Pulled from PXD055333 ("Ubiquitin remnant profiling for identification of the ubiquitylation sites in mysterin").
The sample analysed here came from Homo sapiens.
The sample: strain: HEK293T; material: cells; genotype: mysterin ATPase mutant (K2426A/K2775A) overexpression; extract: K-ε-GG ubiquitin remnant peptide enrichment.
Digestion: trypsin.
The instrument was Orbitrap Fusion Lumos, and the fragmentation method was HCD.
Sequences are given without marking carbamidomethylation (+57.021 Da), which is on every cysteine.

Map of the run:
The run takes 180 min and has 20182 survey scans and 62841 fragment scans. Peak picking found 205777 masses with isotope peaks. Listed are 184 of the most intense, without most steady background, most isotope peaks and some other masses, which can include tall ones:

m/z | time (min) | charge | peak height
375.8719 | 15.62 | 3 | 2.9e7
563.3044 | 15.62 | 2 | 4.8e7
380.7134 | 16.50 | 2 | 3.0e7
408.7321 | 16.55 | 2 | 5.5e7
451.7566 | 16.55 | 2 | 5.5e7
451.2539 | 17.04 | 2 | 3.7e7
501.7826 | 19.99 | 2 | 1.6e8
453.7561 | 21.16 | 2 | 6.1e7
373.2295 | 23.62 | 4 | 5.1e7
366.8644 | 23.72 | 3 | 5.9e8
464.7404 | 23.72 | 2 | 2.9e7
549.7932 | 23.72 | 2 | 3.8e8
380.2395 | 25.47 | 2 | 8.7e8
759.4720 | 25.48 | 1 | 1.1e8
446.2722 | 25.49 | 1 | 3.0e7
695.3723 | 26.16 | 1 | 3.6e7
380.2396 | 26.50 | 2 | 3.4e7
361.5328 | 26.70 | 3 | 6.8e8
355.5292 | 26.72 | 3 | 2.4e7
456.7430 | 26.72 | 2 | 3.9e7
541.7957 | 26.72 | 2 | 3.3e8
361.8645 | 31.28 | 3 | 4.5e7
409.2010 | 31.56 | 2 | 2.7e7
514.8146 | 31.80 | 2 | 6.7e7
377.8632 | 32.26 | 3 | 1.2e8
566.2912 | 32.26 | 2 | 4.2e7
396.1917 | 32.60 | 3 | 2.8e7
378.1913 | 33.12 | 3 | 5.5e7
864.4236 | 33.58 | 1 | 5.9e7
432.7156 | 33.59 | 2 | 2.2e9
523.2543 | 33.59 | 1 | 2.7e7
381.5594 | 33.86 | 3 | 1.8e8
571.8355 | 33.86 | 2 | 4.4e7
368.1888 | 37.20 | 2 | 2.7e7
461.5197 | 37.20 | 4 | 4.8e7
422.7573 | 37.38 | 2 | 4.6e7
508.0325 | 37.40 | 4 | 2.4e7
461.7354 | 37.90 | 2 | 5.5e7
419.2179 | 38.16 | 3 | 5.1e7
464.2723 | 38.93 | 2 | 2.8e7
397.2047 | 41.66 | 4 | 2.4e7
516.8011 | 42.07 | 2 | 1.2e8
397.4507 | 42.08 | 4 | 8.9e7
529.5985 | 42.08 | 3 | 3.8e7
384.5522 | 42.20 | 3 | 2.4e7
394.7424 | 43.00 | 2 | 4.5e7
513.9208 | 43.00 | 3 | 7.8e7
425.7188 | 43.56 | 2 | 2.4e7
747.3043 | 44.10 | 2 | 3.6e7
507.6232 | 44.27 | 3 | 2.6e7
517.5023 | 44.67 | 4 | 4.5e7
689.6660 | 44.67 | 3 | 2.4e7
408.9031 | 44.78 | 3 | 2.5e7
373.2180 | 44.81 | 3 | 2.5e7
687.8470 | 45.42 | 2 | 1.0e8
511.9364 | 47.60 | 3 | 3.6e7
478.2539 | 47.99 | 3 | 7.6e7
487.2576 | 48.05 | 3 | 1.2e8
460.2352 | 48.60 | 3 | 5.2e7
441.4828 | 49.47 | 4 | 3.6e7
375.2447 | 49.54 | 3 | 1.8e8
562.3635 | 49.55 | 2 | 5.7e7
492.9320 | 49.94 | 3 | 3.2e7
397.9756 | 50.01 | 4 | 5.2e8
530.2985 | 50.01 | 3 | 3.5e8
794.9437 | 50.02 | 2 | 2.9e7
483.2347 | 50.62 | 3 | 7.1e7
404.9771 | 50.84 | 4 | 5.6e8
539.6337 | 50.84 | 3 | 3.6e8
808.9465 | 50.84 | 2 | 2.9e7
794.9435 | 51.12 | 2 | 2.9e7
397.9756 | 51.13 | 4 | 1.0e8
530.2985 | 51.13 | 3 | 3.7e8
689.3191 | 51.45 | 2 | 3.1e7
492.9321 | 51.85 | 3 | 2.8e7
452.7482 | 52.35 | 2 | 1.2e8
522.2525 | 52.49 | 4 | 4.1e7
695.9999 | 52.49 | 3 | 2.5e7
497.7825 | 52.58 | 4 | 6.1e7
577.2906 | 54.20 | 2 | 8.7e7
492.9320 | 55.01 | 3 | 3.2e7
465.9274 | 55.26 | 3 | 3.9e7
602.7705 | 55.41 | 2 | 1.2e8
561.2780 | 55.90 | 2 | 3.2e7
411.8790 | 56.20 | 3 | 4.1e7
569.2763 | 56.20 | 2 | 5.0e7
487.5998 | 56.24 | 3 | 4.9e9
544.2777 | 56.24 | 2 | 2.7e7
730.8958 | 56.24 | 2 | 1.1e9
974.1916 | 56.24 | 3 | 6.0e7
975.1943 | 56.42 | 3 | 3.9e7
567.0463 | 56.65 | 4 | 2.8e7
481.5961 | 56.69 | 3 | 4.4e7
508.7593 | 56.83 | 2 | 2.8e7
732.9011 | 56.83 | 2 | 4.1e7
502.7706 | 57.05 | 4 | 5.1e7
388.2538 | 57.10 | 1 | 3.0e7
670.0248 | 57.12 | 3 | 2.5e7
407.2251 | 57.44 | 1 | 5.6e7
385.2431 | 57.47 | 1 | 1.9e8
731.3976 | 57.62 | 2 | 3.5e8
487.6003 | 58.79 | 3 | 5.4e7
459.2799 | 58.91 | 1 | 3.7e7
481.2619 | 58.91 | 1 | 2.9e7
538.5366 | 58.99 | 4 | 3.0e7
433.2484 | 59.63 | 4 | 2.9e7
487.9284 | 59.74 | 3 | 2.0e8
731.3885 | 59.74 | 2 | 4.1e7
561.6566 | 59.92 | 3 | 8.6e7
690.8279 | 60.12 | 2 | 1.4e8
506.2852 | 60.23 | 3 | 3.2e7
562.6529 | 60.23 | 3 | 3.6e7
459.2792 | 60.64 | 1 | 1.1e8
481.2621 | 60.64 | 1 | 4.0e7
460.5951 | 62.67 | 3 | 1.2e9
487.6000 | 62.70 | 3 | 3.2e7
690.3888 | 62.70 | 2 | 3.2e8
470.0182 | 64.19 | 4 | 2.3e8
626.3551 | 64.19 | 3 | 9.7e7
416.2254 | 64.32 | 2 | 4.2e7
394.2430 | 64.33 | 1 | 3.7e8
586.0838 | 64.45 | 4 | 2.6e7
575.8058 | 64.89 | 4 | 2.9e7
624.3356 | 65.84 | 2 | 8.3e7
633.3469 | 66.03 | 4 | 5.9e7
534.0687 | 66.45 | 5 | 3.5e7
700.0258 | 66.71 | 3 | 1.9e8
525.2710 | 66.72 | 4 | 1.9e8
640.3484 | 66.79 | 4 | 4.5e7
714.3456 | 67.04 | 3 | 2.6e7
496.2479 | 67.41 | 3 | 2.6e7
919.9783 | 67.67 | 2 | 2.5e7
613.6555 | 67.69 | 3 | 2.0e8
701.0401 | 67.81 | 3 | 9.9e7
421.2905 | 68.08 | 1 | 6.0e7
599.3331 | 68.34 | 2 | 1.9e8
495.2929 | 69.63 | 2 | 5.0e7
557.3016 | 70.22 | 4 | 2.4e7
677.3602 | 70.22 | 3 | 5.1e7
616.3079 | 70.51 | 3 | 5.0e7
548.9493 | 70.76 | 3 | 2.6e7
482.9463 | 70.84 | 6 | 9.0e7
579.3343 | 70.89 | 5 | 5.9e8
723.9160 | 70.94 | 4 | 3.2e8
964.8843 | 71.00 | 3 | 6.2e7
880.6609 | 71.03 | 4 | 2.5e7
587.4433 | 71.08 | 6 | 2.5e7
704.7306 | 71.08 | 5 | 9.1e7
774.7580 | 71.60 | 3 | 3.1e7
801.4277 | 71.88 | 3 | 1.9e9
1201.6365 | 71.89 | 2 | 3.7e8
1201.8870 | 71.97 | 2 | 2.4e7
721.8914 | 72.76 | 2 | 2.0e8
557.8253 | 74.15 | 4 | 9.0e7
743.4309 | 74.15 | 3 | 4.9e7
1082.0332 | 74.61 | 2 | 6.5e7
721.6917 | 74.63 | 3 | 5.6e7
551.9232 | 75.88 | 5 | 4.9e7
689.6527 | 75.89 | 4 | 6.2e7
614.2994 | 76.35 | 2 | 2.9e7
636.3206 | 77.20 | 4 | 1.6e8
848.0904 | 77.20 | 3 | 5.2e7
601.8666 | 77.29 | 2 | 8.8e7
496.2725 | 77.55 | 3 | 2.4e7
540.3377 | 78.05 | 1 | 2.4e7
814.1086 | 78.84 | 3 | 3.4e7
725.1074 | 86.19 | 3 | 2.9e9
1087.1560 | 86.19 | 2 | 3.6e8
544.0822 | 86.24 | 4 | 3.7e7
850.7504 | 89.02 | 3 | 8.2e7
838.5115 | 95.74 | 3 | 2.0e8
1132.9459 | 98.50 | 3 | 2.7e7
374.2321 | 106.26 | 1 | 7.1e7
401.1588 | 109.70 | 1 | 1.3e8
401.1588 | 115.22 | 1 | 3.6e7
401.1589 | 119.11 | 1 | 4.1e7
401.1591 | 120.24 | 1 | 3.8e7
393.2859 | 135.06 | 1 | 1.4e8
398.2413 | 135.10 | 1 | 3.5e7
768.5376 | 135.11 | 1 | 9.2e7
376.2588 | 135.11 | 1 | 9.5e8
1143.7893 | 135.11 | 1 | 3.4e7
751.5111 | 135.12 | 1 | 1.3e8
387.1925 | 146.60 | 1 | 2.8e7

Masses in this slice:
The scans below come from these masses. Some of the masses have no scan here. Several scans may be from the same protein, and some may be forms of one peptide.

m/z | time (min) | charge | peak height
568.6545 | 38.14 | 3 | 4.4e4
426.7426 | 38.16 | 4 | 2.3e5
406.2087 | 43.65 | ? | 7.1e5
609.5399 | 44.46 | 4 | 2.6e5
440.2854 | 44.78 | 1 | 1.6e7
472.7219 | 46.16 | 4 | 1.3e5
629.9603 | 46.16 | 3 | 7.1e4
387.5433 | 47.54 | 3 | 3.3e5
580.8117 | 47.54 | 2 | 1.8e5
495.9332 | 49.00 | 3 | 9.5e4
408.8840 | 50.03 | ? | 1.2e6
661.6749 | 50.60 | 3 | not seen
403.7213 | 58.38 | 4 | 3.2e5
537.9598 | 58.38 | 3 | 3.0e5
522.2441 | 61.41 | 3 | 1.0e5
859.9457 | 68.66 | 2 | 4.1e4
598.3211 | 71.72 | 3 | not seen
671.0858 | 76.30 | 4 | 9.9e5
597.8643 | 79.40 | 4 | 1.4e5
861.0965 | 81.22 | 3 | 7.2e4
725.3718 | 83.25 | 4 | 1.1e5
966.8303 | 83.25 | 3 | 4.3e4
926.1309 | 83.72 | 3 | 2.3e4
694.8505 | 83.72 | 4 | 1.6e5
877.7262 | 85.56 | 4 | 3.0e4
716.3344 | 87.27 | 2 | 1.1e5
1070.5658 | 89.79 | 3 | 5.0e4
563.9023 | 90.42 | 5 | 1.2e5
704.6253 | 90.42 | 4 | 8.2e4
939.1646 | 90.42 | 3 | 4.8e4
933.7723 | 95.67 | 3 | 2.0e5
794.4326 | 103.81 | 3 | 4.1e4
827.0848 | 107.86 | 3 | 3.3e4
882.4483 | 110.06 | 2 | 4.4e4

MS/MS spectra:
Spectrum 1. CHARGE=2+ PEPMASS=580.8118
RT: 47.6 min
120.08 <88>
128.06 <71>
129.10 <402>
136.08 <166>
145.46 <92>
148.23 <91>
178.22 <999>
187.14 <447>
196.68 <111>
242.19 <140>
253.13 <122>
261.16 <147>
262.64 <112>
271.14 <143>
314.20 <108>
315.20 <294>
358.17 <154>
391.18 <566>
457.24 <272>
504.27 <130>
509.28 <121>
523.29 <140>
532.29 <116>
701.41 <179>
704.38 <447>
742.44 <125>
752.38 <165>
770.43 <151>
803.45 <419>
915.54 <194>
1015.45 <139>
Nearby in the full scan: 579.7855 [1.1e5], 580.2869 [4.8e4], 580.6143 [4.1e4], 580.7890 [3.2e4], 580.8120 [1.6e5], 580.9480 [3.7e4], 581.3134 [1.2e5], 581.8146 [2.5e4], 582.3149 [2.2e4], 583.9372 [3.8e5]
Candidate: DK[+114.0429]VSLIKDE
ID confidence: high
Other candidates: n/a
Ions assigned:
391.18: y3
504.27: y4
704.38: y6
803.45: y7
523.29: y8++
358.17: b2
457.24: b3

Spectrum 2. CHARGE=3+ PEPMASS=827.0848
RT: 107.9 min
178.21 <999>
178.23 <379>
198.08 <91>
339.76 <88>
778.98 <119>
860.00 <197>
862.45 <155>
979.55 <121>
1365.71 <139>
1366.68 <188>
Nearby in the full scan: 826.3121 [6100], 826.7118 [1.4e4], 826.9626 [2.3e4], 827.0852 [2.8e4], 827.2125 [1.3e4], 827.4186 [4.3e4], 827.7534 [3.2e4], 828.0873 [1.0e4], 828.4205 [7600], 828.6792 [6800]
Candidate: ISFDEFVYIFQEVK[+114.0429]SSDIAK
ID confidence: low
Other candidates: ISFDEFVYIFQEVKSSDIAK[+114.0429] [very low]
Ions assigned under the best match:
862.45: y7
1365.71: y11

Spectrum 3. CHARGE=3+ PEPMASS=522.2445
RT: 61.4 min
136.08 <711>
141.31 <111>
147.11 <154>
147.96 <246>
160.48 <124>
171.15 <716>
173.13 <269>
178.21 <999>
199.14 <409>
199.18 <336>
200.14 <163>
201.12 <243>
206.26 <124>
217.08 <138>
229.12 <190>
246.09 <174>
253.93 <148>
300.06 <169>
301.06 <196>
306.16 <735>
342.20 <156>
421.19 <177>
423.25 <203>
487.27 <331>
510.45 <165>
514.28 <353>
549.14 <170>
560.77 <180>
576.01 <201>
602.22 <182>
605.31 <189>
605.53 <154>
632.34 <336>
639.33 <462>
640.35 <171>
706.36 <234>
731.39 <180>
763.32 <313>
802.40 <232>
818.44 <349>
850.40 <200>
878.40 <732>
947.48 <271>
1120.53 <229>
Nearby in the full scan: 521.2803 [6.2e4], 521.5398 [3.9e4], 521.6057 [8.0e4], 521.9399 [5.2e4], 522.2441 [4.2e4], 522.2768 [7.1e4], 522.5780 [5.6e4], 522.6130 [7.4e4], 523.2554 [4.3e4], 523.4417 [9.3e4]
Candidate: K[+114.0429]FEDEYSEYLK
ID confidence: fairly high
Other candidates: n/a
Ions assigned:
147.11: y1
423.25: y3
639.33: y5
802.40: y6
763.32: b5
136.08: Imm-Y

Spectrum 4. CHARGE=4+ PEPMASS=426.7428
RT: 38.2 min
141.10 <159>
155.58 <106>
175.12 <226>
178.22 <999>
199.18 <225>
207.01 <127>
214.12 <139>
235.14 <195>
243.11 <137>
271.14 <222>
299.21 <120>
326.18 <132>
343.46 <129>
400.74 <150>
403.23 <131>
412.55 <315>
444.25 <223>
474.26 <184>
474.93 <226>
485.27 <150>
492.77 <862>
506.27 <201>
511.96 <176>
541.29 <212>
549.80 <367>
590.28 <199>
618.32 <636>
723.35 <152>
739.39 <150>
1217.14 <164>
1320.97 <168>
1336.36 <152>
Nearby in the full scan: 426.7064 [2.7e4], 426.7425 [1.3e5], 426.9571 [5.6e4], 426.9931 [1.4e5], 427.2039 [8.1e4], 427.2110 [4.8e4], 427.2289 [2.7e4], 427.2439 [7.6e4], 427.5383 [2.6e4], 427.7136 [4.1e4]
Candidate: LLK[+114.0429]HNPSQRPMLR
ID confidence: high
Other candidates: n/a
Ions assigned:
175.12: y1
400.74: y6++
444.25: y7++
492.77: y8++
549.80: y9++
618.32: y10++
412.55: y10+++
739.39: y11++
541.29: y9-NH3++
199.18: a2

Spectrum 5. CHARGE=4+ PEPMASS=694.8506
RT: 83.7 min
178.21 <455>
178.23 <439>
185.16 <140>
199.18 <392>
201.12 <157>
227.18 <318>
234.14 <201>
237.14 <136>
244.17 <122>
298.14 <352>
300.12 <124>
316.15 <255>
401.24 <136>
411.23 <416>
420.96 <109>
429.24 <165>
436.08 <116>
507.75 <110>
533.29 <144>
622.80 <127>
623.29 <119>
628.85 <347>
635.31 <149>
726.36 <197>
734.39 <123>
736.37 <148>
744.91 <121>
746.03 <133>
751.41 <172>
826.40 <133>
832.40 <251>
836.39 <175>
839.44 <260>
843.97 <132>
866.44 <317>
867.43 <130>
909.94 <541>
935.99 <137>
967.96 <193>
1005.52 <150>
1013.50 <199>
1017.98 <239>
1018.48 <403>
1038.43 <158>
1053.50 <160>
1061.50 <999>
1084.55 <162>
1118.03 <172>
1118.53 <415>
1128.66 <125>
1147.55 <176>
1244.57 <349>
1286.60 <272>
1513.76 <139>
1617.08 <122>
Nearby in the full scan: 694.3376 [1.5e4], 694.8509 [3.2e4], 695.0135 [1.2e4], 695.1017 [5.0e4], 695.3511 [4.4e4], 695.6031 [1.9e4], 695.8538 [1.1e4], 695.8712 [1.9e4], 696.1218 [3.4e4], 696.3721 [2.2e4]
Candidate: ESVLIISTDPAHNISDAFDQK[+114.0429]FSK
ID confidence: fairly high
Other candidates: n/a
Ions assigned:
234.14: y2
751.41: y5
866.44: y6
1013.50: y7
1084.55: y8
1286.60: y10
909.94: y15++
1017.98: y17++
1061.50: y18++
1118.03: y19++
316.15: b3
429.24: b4
734.39: y5-NH3
298.14: b3-H2O
411.23: b4-H2O
401.24: a4
1018.48: y17++ isotope
1118.53: y19++ isotope

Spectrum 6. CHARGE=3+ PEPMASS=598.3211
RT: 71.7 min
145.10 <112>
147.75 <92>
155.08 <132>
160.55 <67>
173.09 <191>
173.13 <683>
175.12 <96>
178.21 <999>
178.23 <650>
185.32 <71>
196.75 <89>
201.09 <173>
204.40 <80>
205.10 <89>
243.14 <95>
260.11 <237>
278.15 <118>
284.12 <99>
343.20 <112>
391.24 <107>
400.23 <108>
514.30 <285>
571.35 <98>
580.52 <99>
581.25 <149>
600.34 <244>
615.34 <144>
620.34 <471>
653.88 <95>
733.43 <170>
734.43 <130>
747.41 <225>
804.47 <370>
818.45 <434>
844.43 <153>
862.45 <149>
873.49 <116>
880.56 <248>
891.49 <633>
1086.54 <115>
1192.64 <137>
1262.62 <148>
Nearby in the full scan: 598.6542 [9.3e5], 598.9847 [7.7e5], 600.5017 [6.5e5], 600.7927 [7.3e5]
Candidate: ATEGK[+114.0429]TSLSALTQLMK
ID confidence: high
Other candidates: n/a
Ions assigned:
278.15: y2
391.24: y3
620.34: y5
733.43: y6
804.47: y7
891.49: y8
1192.64: y11
173.09: b2
873.49: y8-H2O
155.08: b2-H2O
284.12: b3-H2O
145.10: a2
343.20: int. LTQ

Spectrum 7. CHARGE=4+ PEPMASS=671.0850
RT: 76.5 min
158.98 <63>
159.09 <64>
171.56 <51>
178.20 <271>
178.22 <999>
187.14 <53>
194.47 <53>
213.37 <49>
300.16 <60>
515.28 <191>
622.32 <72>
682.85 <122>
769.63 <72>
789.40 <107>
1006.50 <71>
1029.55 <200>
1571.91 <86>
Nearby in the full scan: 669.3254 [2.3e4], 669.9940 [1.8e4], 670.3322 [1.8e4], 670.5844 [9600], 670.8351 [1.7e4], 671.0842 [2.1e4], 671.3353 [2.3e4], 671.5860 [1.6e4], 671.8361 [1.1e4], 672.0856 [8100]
Candidate: DALQEIYNQK[+114.0429]GMFPGEQFKPAR
ID confidence: low
Other candidates: n/a
Ions assigned:
1029.55: y9
515.28: y9++
682.85: y12++
1006.50: y16++
300.16: b3

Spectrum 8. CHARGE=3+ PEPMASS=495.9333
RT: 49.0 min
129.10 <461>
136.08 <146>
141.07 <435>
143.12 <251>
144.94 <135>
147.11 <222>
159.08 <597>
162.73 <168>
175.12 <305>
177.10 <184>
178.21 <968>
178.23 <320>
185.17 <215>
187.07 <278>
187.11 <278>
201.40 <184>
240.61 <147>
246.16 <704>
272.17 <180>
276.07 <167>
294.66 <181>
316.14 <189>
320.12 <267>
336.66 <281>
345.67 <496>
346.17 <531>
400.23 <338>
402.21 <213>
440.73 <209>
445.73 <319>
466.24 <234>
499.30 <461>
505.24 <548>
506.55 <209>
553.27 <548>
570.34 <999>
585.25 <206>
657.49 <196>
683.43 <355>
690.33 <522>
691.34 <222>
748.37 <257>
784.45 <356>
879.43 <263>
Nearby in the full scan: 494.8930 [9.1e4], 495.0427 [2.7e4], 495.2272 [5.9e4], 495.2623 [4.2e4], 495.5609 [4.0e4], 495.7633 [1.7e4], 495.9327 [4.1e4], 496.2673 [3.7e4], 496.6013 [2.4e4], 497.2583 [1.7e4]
Candidate: ECK[+114.0429]AVTLAVQPR
ID confidence: high
Other candidates: n/a
Ions assigned:
175.12: y1
272.17: y2
400.23: y3
499.30: y4
570.34: y5
683.43: y6
784.45: y7
585.25: b4-H2O

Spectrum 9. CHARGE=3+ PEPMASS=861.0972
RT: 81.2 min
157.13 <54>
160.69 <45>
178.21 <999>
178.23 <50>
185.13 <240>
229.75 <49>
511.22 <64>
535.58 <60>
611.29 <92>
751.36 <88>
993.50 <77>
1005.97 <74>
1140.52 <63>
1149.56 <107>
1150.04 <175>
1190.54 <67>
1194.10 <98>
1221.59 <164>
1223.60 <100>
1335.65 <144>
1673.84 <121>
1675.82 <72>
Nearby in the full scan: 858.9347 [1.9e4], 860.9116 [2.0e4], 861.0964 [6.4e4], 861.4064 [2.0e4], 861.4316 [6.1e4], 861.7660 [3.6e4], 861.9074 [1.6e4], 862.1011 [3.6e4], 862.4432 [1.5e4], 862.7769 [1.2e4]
Candidate: IAVPSYYNPAAVNPMK[+114.0429]FAEQEK
ID confidence: fairly high
Other candidates: n/a
Ions assigned:
751.36: y6
993.50: y7
1221.59: y9
611.29: y9++
1335.65: y10
1673.84: y14
1149.56: y19++
185.13: b2
1140.52: y19-H2O++
157.13: a2

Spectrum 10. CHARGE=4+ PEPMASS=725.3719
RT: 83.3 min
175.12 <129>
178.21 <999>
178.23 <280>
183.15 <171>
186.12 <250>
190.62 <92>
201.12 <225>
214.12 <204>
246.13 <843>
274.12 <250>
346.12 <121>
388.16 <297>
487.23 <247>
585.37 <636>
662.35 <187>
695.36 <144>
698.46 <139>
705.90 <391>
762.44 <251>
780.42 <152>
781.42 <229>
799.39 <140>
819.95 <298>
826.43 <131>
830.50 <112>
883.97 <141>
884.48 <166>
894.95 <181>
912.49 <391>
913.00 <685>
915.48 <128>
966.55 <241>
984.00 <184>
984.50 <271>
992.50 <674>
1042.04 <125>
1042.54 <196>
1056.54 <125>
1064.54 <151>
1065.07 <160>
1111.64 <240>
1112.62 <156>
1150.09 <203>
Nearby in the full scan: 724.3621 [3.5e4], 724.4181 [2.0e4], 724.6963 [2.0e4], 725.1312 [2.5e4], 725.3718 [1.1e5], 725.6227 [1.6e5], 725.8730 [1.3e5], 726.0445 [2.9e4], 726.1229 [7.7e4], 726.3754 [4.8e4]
Candidate: CINVLSEVCGQDITTK[+114.0429]HMLPTVLR
ID confidence: high
Other candidates: n/a
Ions assigned:
175.12: y1
585.37: y5
698.46: y6
966.55: y8
705.90: y11++
762.44: y12++
819.95: y13++
883.97: y14++
912.49: y15++
992.50: y16++
1042.04: y17++
1150.09: y19++
274.12: b2
388.16: b3
487.23: b4
915.48: b8
984.00: y16-NH3++
246.13: a2
186.12: int. NV-CO
201.12: int. LS
214.12: int. NV
884.48: y14++ isotope
913.00: y15++ isotope
984.50: y16-NH3++ isotope
1042.54: y17++ isotope

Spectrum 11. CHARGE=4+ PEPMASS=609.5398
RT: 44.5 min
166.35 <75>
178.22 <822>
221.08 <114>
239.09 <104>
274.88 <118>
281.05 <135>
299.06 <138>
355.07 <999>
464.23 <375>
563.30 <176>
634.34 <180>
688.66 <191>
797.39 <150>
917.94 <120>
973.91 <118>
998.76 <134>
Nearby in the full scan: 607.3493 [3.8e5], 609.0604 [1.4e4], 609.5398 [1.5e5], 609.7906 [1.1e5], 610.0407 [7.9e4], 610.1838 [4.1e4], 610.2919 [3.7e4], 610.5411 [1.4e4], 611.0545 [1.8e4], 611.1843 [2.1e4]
Candidate: SGNLTEDDK[+114.0429]HNNAKYAVSMAR
ID confidence: low
Other candidates: SGNLTEDDKHNNAK[+114.0429]YAVSMAR [very low]
Ions assigned under the best match:
464.23: y4
563.30: y5
634.34: y6
797.39: y7
688.66: y17+++

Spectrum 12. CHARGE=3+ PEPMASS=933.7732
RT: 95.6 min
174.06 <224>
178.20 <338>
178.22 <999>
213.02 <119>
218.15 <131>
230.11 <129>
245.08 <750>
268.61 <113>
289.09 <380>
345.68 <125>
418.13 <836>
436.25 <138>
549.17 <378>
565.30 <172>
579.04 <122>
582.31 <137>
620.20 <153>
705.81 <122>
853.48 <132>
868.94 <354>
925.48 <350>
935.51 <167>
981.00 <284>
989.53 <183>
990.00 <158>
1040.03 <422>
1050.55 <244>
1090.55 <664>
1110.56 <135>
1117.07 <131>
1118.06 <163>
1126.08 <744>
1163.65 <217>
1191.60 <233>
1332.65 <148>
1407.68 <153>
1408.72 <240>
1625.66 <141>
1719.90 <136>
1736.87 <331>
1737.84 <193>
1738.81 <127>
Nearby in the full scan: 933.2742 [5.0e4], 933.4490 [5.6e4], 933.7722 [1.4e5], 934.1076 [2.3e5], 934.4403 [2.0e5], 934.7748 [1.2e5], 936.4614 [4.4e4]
Candidate: [+42.0106]-MDEMATTQISK[+114.0429]DELDELKEAFAK
ID confidence: high
Other candidates: n/a
Ions assigned:
218.15: y2
436.25: y4
565.30: y5
935.51: y8
1050.55: y9
1407.68: y12
1736.87: y14
868.94: y14++
925.48: y15++
1040.03: y17++
1090.55: y18++
1126.08: y19++
1191.60: y20++
174.06: b1
289.09: b2
418.13: b3
549.17: b4
620.20: b5
981.00: y16-NH3++
1117.07: y19-H2O++
230.11: int. TQ
245.08: int. DE

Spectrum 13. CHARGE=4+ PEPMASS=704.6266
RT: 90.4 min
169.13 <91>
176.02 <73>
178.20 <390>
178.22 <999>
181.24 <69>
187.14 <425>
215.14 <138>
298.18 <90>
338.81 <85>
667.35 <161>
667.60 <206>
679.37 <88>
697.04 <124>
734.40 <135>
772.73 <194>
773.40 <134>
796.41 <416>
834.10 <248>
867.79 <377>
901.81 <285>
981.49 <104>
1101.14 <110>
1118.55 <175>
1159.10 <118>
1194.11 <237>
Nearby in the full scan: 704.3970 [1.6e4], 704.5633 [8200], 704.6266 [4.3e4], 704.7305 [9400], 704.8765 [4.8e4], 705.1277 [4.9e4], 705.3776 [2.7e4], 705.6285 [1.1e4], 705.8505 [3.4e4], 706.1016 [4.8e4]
Candidate: LTTLADLFRPPIDLMHK[+114.0429]GSFETAK
ID confidence: fairly high
Other candidates: n/a
Ions assigned:
981.49: y8
1118.55: y9
734.40: y18+++
772.73: y19+++
1194.11: y20++
796.41: y20+++
834.10: y21+++
867.79: y22+++
215.14: b2
298.18: b3-H2O
187.14: a2
667.35: int. PPIDLM

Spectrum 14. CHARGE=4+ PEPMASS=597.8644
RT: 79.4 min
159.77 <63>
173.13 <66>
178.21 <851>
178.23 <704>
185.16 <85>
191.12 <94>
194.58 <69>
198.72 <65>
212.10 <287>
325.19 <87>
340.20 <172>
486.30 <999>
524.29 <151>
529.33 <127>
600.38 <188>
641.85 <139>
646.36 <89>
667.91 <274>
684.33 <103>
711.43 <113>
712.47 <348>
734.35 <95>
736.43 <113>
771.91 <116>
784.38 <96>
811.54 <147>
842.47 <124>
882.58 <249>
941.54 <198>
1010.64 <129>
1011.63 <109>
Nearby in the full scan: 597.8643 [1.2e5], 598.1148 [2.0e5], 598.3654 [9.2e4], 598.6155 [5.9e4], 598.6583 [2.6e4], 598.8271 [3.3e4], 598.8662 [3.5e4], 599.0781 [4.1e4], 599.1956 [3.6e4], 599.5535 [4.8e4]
Candidate: not identified

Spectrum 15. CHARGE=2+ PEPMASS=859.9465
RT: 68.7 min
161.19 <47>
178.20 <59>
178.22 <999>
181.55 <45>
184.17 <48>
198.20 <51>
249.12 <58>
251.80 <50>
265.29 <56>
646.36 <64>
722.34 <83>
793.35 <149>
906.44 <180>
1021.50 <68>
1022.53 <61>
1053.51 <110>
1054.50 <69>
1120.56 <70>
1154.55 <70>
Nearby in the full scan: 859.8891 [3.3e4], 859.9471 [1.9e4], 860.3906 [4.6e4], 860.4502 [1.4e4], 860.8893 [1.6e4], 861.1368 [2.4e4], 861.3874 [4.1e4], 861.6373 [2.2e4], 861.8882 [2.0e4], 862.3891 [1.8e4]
Candidate: ENLK[+114.0429]VWIYPEGTR
ID confidence: fairly high
Other candidates: n/a
Ions assigned:
722.34: y6
1021.50: y8
1120.56: y9

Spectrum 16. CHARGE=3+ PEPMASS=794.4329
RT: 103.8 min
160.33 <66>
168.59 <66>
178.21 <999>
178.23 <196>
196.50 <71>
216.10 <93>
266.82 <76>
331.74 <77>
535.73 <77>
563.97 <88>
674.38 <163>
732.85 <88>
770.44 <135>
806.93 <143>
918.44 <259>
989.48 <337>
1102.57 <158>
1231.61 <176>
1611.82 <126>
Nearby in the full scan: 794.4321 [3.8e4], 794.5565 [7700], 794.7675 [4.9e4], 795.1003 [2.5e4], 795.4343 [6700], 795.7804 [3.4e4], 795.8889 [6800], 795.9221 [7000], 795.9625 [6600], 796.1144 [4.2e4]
Candidate: QLSQSLLPAIVELAEDAK[+114.0429]WR
ID confidence: fairly high
Other candidates: n/a
Ions assigned:
674.38: y4
918.44: y6
989.48: y7
1102.57: y8
1231.61: y9
1611.82: y13
770.44: b7

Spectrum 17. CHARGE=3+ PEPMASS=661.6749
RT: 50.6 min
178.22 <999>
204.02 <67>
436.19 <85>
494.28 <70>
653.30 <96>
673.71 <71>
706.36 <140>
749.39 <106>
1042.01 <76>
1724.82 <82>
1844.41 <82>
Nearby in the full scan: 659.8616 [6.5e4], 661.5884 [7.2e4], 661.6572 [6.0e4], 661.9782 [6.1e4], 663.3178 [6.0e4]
Candidate: AATHIPAAGDSK[+114.0429]SIITCR
ID confidence: low
Other candidates: n/a
Ions assigned:
436.19: y3
749.39: y6
494.28: b5

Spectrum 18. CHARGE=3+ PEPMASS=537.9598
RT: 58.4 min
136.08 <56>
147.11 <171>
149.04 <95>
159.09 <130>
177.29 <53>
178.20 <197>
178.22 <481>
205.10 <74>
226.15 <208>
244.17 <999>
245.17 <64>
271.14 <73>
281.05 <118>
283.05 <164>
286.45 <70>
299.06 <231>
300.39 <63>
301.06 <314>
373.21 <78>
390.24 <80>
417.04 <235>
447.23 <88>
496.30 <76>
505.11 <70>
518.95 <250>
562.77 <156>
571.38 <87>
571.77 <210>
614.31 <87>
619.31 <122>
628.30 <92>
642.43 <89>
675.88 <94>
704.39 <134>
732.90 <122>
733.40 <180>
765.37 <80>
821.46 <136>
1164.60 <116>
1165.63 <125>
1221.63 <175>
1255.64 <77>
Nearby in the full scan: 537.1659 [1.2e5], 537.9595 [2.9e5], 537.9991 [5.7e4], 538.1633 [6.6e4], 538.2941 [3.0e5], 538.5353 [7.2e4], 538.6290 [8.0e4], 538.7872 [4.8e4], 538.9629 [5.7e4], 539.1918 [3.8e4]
Candidate: FGK[+114.0429]EWAHATIIPK
ID confidence: high
Other candidates: n/a
Ions assigned:
147.11: y1
244.17: y2
571.38: y5
642.43: y6
390.24: y7++
1165.63: y10
704.39: y11++
732.90: y12++
205.10: b2
447.23: b3
571.77: b9++
1255.64: b10
628.30: b10++
226.15: y2-H2O
562.77: b9-H2O++
619.31: b10-H2O++
159.09: Imm-W
733.40: y12++ isotope

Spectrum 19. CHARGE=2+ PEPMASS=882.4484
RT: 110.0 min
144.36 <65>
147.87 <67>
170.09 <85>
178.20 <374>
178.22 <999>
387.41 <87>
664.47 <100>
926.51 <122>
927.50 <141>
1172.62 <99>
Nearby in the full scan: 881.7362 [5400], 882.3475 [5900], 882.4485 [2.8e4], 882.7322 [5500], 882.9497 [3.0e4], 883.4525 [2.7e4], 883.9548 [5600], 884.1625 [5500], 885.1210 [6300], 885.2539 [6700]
Candidate: ISFDEFVYIFQEVK
ID confidence: low
Other candidates: n/a
Ions assigned:
926.51: y7
1172.62: y9

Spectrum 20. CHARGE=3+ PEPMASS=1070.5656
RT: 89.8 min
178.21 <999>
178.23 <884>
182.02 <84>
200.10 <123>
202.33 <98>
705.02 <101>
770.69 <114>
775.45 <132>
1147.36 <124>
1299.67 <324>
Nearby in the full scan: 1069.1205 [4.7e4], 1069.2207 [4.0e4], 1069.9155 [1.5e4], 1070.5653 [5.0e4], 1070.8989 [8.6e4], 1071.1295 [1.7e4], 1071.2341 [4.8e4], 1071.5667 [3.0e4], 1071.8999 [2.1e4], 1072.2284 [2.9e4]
Candidate: AQIADLPAGSSGNILVELDEAQK[+114.0429]PYLVQR
ID confidence: low
Other candidates: n/a
Ions assigned:
775.45: y6
1299.67: y23++
200.10: b2

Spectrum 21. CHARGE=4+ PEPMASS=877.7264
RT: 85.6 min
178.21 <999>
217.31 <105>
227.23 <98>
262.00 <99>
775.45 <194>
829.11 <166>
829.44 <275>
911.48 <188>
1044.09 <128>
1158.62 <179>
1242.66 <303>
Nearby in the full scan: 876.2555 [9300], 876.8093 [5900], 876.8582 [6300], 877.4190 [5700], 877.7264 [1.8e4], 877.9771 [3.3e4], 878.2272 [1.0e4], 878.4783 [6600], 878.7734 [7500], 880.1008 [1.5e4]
Candidate: AVK[+114.0429]AQIADLPAGSSGNILVELDEAQKPYLVQR
ID confidence: low
Other candidates: n/a
Ions assigned:
775.45: y6
1158.62: y21++
1242.66: y23++
911.48: b8

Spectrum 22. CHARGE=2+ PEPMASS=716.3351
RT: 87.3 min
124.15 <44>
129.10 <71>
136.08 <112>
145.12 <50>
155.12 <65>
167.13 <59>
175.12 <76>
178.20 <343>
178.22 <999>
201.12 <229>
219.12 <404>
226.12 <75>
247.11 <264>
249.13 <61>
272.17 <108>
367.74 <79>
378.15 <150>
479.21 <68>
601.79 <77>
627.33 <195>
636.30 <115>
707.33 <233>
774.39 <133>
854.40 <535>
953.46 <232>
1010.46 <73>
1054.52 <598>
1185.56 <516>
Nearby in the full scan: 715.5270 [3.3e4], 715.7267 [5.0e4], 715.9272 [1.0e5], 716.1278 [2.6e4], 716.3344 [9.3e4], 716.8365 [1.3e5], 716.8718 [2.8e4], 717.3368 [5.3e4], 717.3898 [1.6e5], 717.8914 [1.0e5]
Candidate: M[+15.9949]VMTVFACLMGR
ID confidence: high
Other candidates: n/a
Ions assigned:
175.12: y1
636.30: y5
707.33: y6
854.40: y7
953.46: y8
1054.52: y9
1185.56: y10
247.11: b2
378.15: b3
219.12: a2
201.12: int. TV

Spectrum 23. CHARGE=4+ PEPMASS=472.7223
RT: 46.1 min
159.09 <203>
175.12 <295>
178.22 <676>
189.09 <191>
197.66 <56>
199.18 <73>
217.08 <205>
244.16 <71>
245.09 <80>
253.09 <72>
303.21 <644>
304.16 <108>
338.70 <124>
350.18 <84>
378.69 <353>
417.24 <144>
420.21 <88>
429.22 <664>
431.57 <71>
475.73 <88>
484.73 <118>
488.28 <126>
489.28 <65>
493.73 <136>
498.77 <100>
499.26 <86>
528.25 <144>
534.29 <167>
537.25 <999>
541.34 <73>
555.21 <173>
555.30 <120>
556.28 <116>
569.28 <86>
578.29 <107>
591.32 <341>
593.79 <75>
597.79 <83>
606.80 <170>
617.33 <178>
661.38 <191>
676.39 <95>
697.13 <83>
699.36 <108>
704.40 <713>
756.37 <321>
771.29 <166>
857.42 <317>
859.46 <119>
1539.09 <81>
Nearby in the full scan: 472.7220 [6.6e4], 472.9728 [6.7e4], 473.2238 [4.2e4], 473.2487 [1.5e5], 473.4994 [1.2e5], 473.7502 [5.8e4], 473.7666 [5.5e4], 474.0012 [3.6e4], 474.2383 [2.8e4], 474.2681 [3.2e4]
Candidate: M[+15.9949]PASSWTDHK[+114.0429]EALER
ID confidence: high
Other candidates: n/a
Ions assigned:
175.12: y1
304.16: y2
417.24: y3
488.28: y4
617.33: y5
859.46: y6
498.77: y7++
556.28: y8++
606.80: y9++
245.09: b2
597.79: y9-H2O++
159.09: Imm-W
Further peaks fit a co-eluting peptide: GLKYELISETGGSHDKR/4 at m/z 473.25, with y2 303.21, b5 591.32, y6 699.36, b6 704.40, y7 756.37, y8 857.42

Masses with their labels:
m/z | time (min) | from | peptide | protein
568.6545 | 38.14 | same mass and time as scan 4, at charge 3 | LLK[+114.0429]HNPSQRPMLR | AURKA
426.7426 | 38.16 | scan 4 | LLK[+114.0429]HNPSQRPMLR | AURKA
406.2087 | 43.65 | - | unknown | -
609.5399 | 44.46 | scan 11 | SGNLTEDDK[+114.0429]HNNAKYAVSMAR (site uncertain) | PLS3
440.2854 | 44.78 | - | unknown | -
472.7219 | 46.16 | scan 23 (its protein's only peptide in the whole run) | M[+15.9949]PASSWTDHK[+114.0429]EALER | CTXN1 (rests on one peptide)
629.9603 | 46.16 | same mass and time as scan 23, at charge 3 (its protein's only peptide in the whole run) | M[+15.9949]PASSWTDHK[+114.0429]EALER | CTXN1 (rests on one peptide)
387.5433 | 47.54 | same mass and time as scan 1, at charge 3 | DK[+114.0429]VSLIKDE | STXBP3
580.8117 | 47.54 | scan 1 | DK[+114.0429]VSLIKDE | STXBP3
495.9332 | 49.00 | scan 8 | ECK[+114.0429]AVTLAVQPR | BTAF1
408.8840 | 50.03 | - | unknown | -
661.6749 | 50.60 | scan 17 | AATHIPAAGDSK[+114.0429]SIITCR (uncertain) | EPB41L5, if the peptide is right
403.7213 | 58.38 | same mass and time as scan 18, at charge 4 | FGK[+114.0429]EWAHATIIPK | PPP2R1A
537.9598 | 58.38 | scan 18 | FGK[+114.0429]EWAHATIIPK | PPP2R1A
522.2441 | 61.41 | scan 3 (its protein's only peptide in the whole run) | K[+114.0429]FEDEYSEYLK | PPIL3 (rests on one peptide)
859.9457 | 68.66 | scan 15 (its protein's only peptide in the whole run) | ENLK[+114.0429]VWIYPEGTR | AGPAT2 (rests on one peptide)
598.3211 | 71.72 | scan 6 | ATEGK[+114.0429]TSLSALTQLMK | STXBP3
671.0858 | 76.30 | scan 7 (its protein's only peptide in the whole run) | DALQEIYNQK[+114.0429]GMFPGEQFKPAR (uncertain) | AGPAT3, if the peptide is right (rests on one peptide)
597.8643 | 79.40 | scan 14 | unknown | -
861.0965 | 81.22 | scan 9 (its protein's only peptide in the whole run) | IAVPSYYNPAAVNPMK[+114.0429]FAEQEK | RSRC2 (rests on one peptide)
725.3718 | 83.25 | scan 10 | CINVLSEVCGQDITTK[+114.0429]HMLPTVLR | PPP2R1A
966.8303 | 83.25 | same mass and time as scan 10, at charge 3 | CINVLSEVCGQDITTK[+114.0429]HMLPTVLR | PPP2R1A
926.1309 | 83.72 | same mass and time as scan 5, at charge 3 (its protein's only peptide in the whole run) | ESVLIISTDPAHNISDAFDQK[+114.0429]FSK | GET3 (rests on one peptide)
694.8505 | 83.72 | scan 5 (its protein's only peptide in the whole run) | ESVLIISTDPAHNISDAFDQK[+114.0429]FSK | GET3 (rests on one peptide)
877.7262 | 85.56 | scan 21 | AVK[+114.0429]AQIADLPAGSSGNILVELDEAQKPYLVQR (uncertain) | BTAF1, if the peptide is right
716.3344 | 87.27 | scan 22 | M[+15.9949]VMTVFACLMGR | PLS3
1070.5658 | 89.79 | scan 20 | AQIADLPAGSSGNILVELDEAQK[+114.0429]PYLVQR (uncertain) | BTAF1, if the peptide is right
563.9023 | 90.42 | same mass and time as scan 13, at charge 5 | LTTLADLFRPPIDLMHK[+114.0429]GSFETAK | UBXN7
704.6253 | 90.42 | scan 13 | LTTLADLFRPPIDLMHK[+114.0429]GSFETAK | UBXN7
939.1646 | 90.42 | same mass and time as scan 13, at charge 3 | LTTLADLFRPPIDLMHK[+114.0429]GSFETAK | UBXN7
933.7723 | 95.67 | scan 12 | [+42.0106]-MDEMATTQISK[+114.0429]DELDELKEAFAK | PLS3
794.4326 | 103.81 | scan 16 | QLSQSLLPAIVELAEDAK[+114.0429]WR | PPP2R1A (or a close relative)
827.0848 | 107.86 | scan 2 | ISFDEFVYIFQEVK[+114.0429]SSDIAK (uncertain) | PLS3, if the peptide is right
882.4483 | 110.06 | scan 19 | ISFDEFVYIFQEVK (uncertain) | PLS3, if the peptide is right

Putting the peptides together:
- Scans 1 and 6: 2 peptides of Syntaxin-binding protein 3 (STXBP3, O00186). These scans cover residues 317-332 and 584-592 of its 592 residues.
- Scans 10, 16 and 18: 3 peptides of Serine/threonine-protein phosphatase 2A 65 kDa regulatory subunit A alpha isoform (PPP2R1A, P30153). These scans cover residues 399-418, 473-485 and 504-527 of its 589 residues. 1 of the peptides could also come from a close relative.
- Scans 11, 12 and 22: 3 peptides of Plastin-3 (PLS3, P13797). These scans cover residues 1-23, 574-594 and 614-625 of its 630 residues. Scans 2 and 19 may belong here too.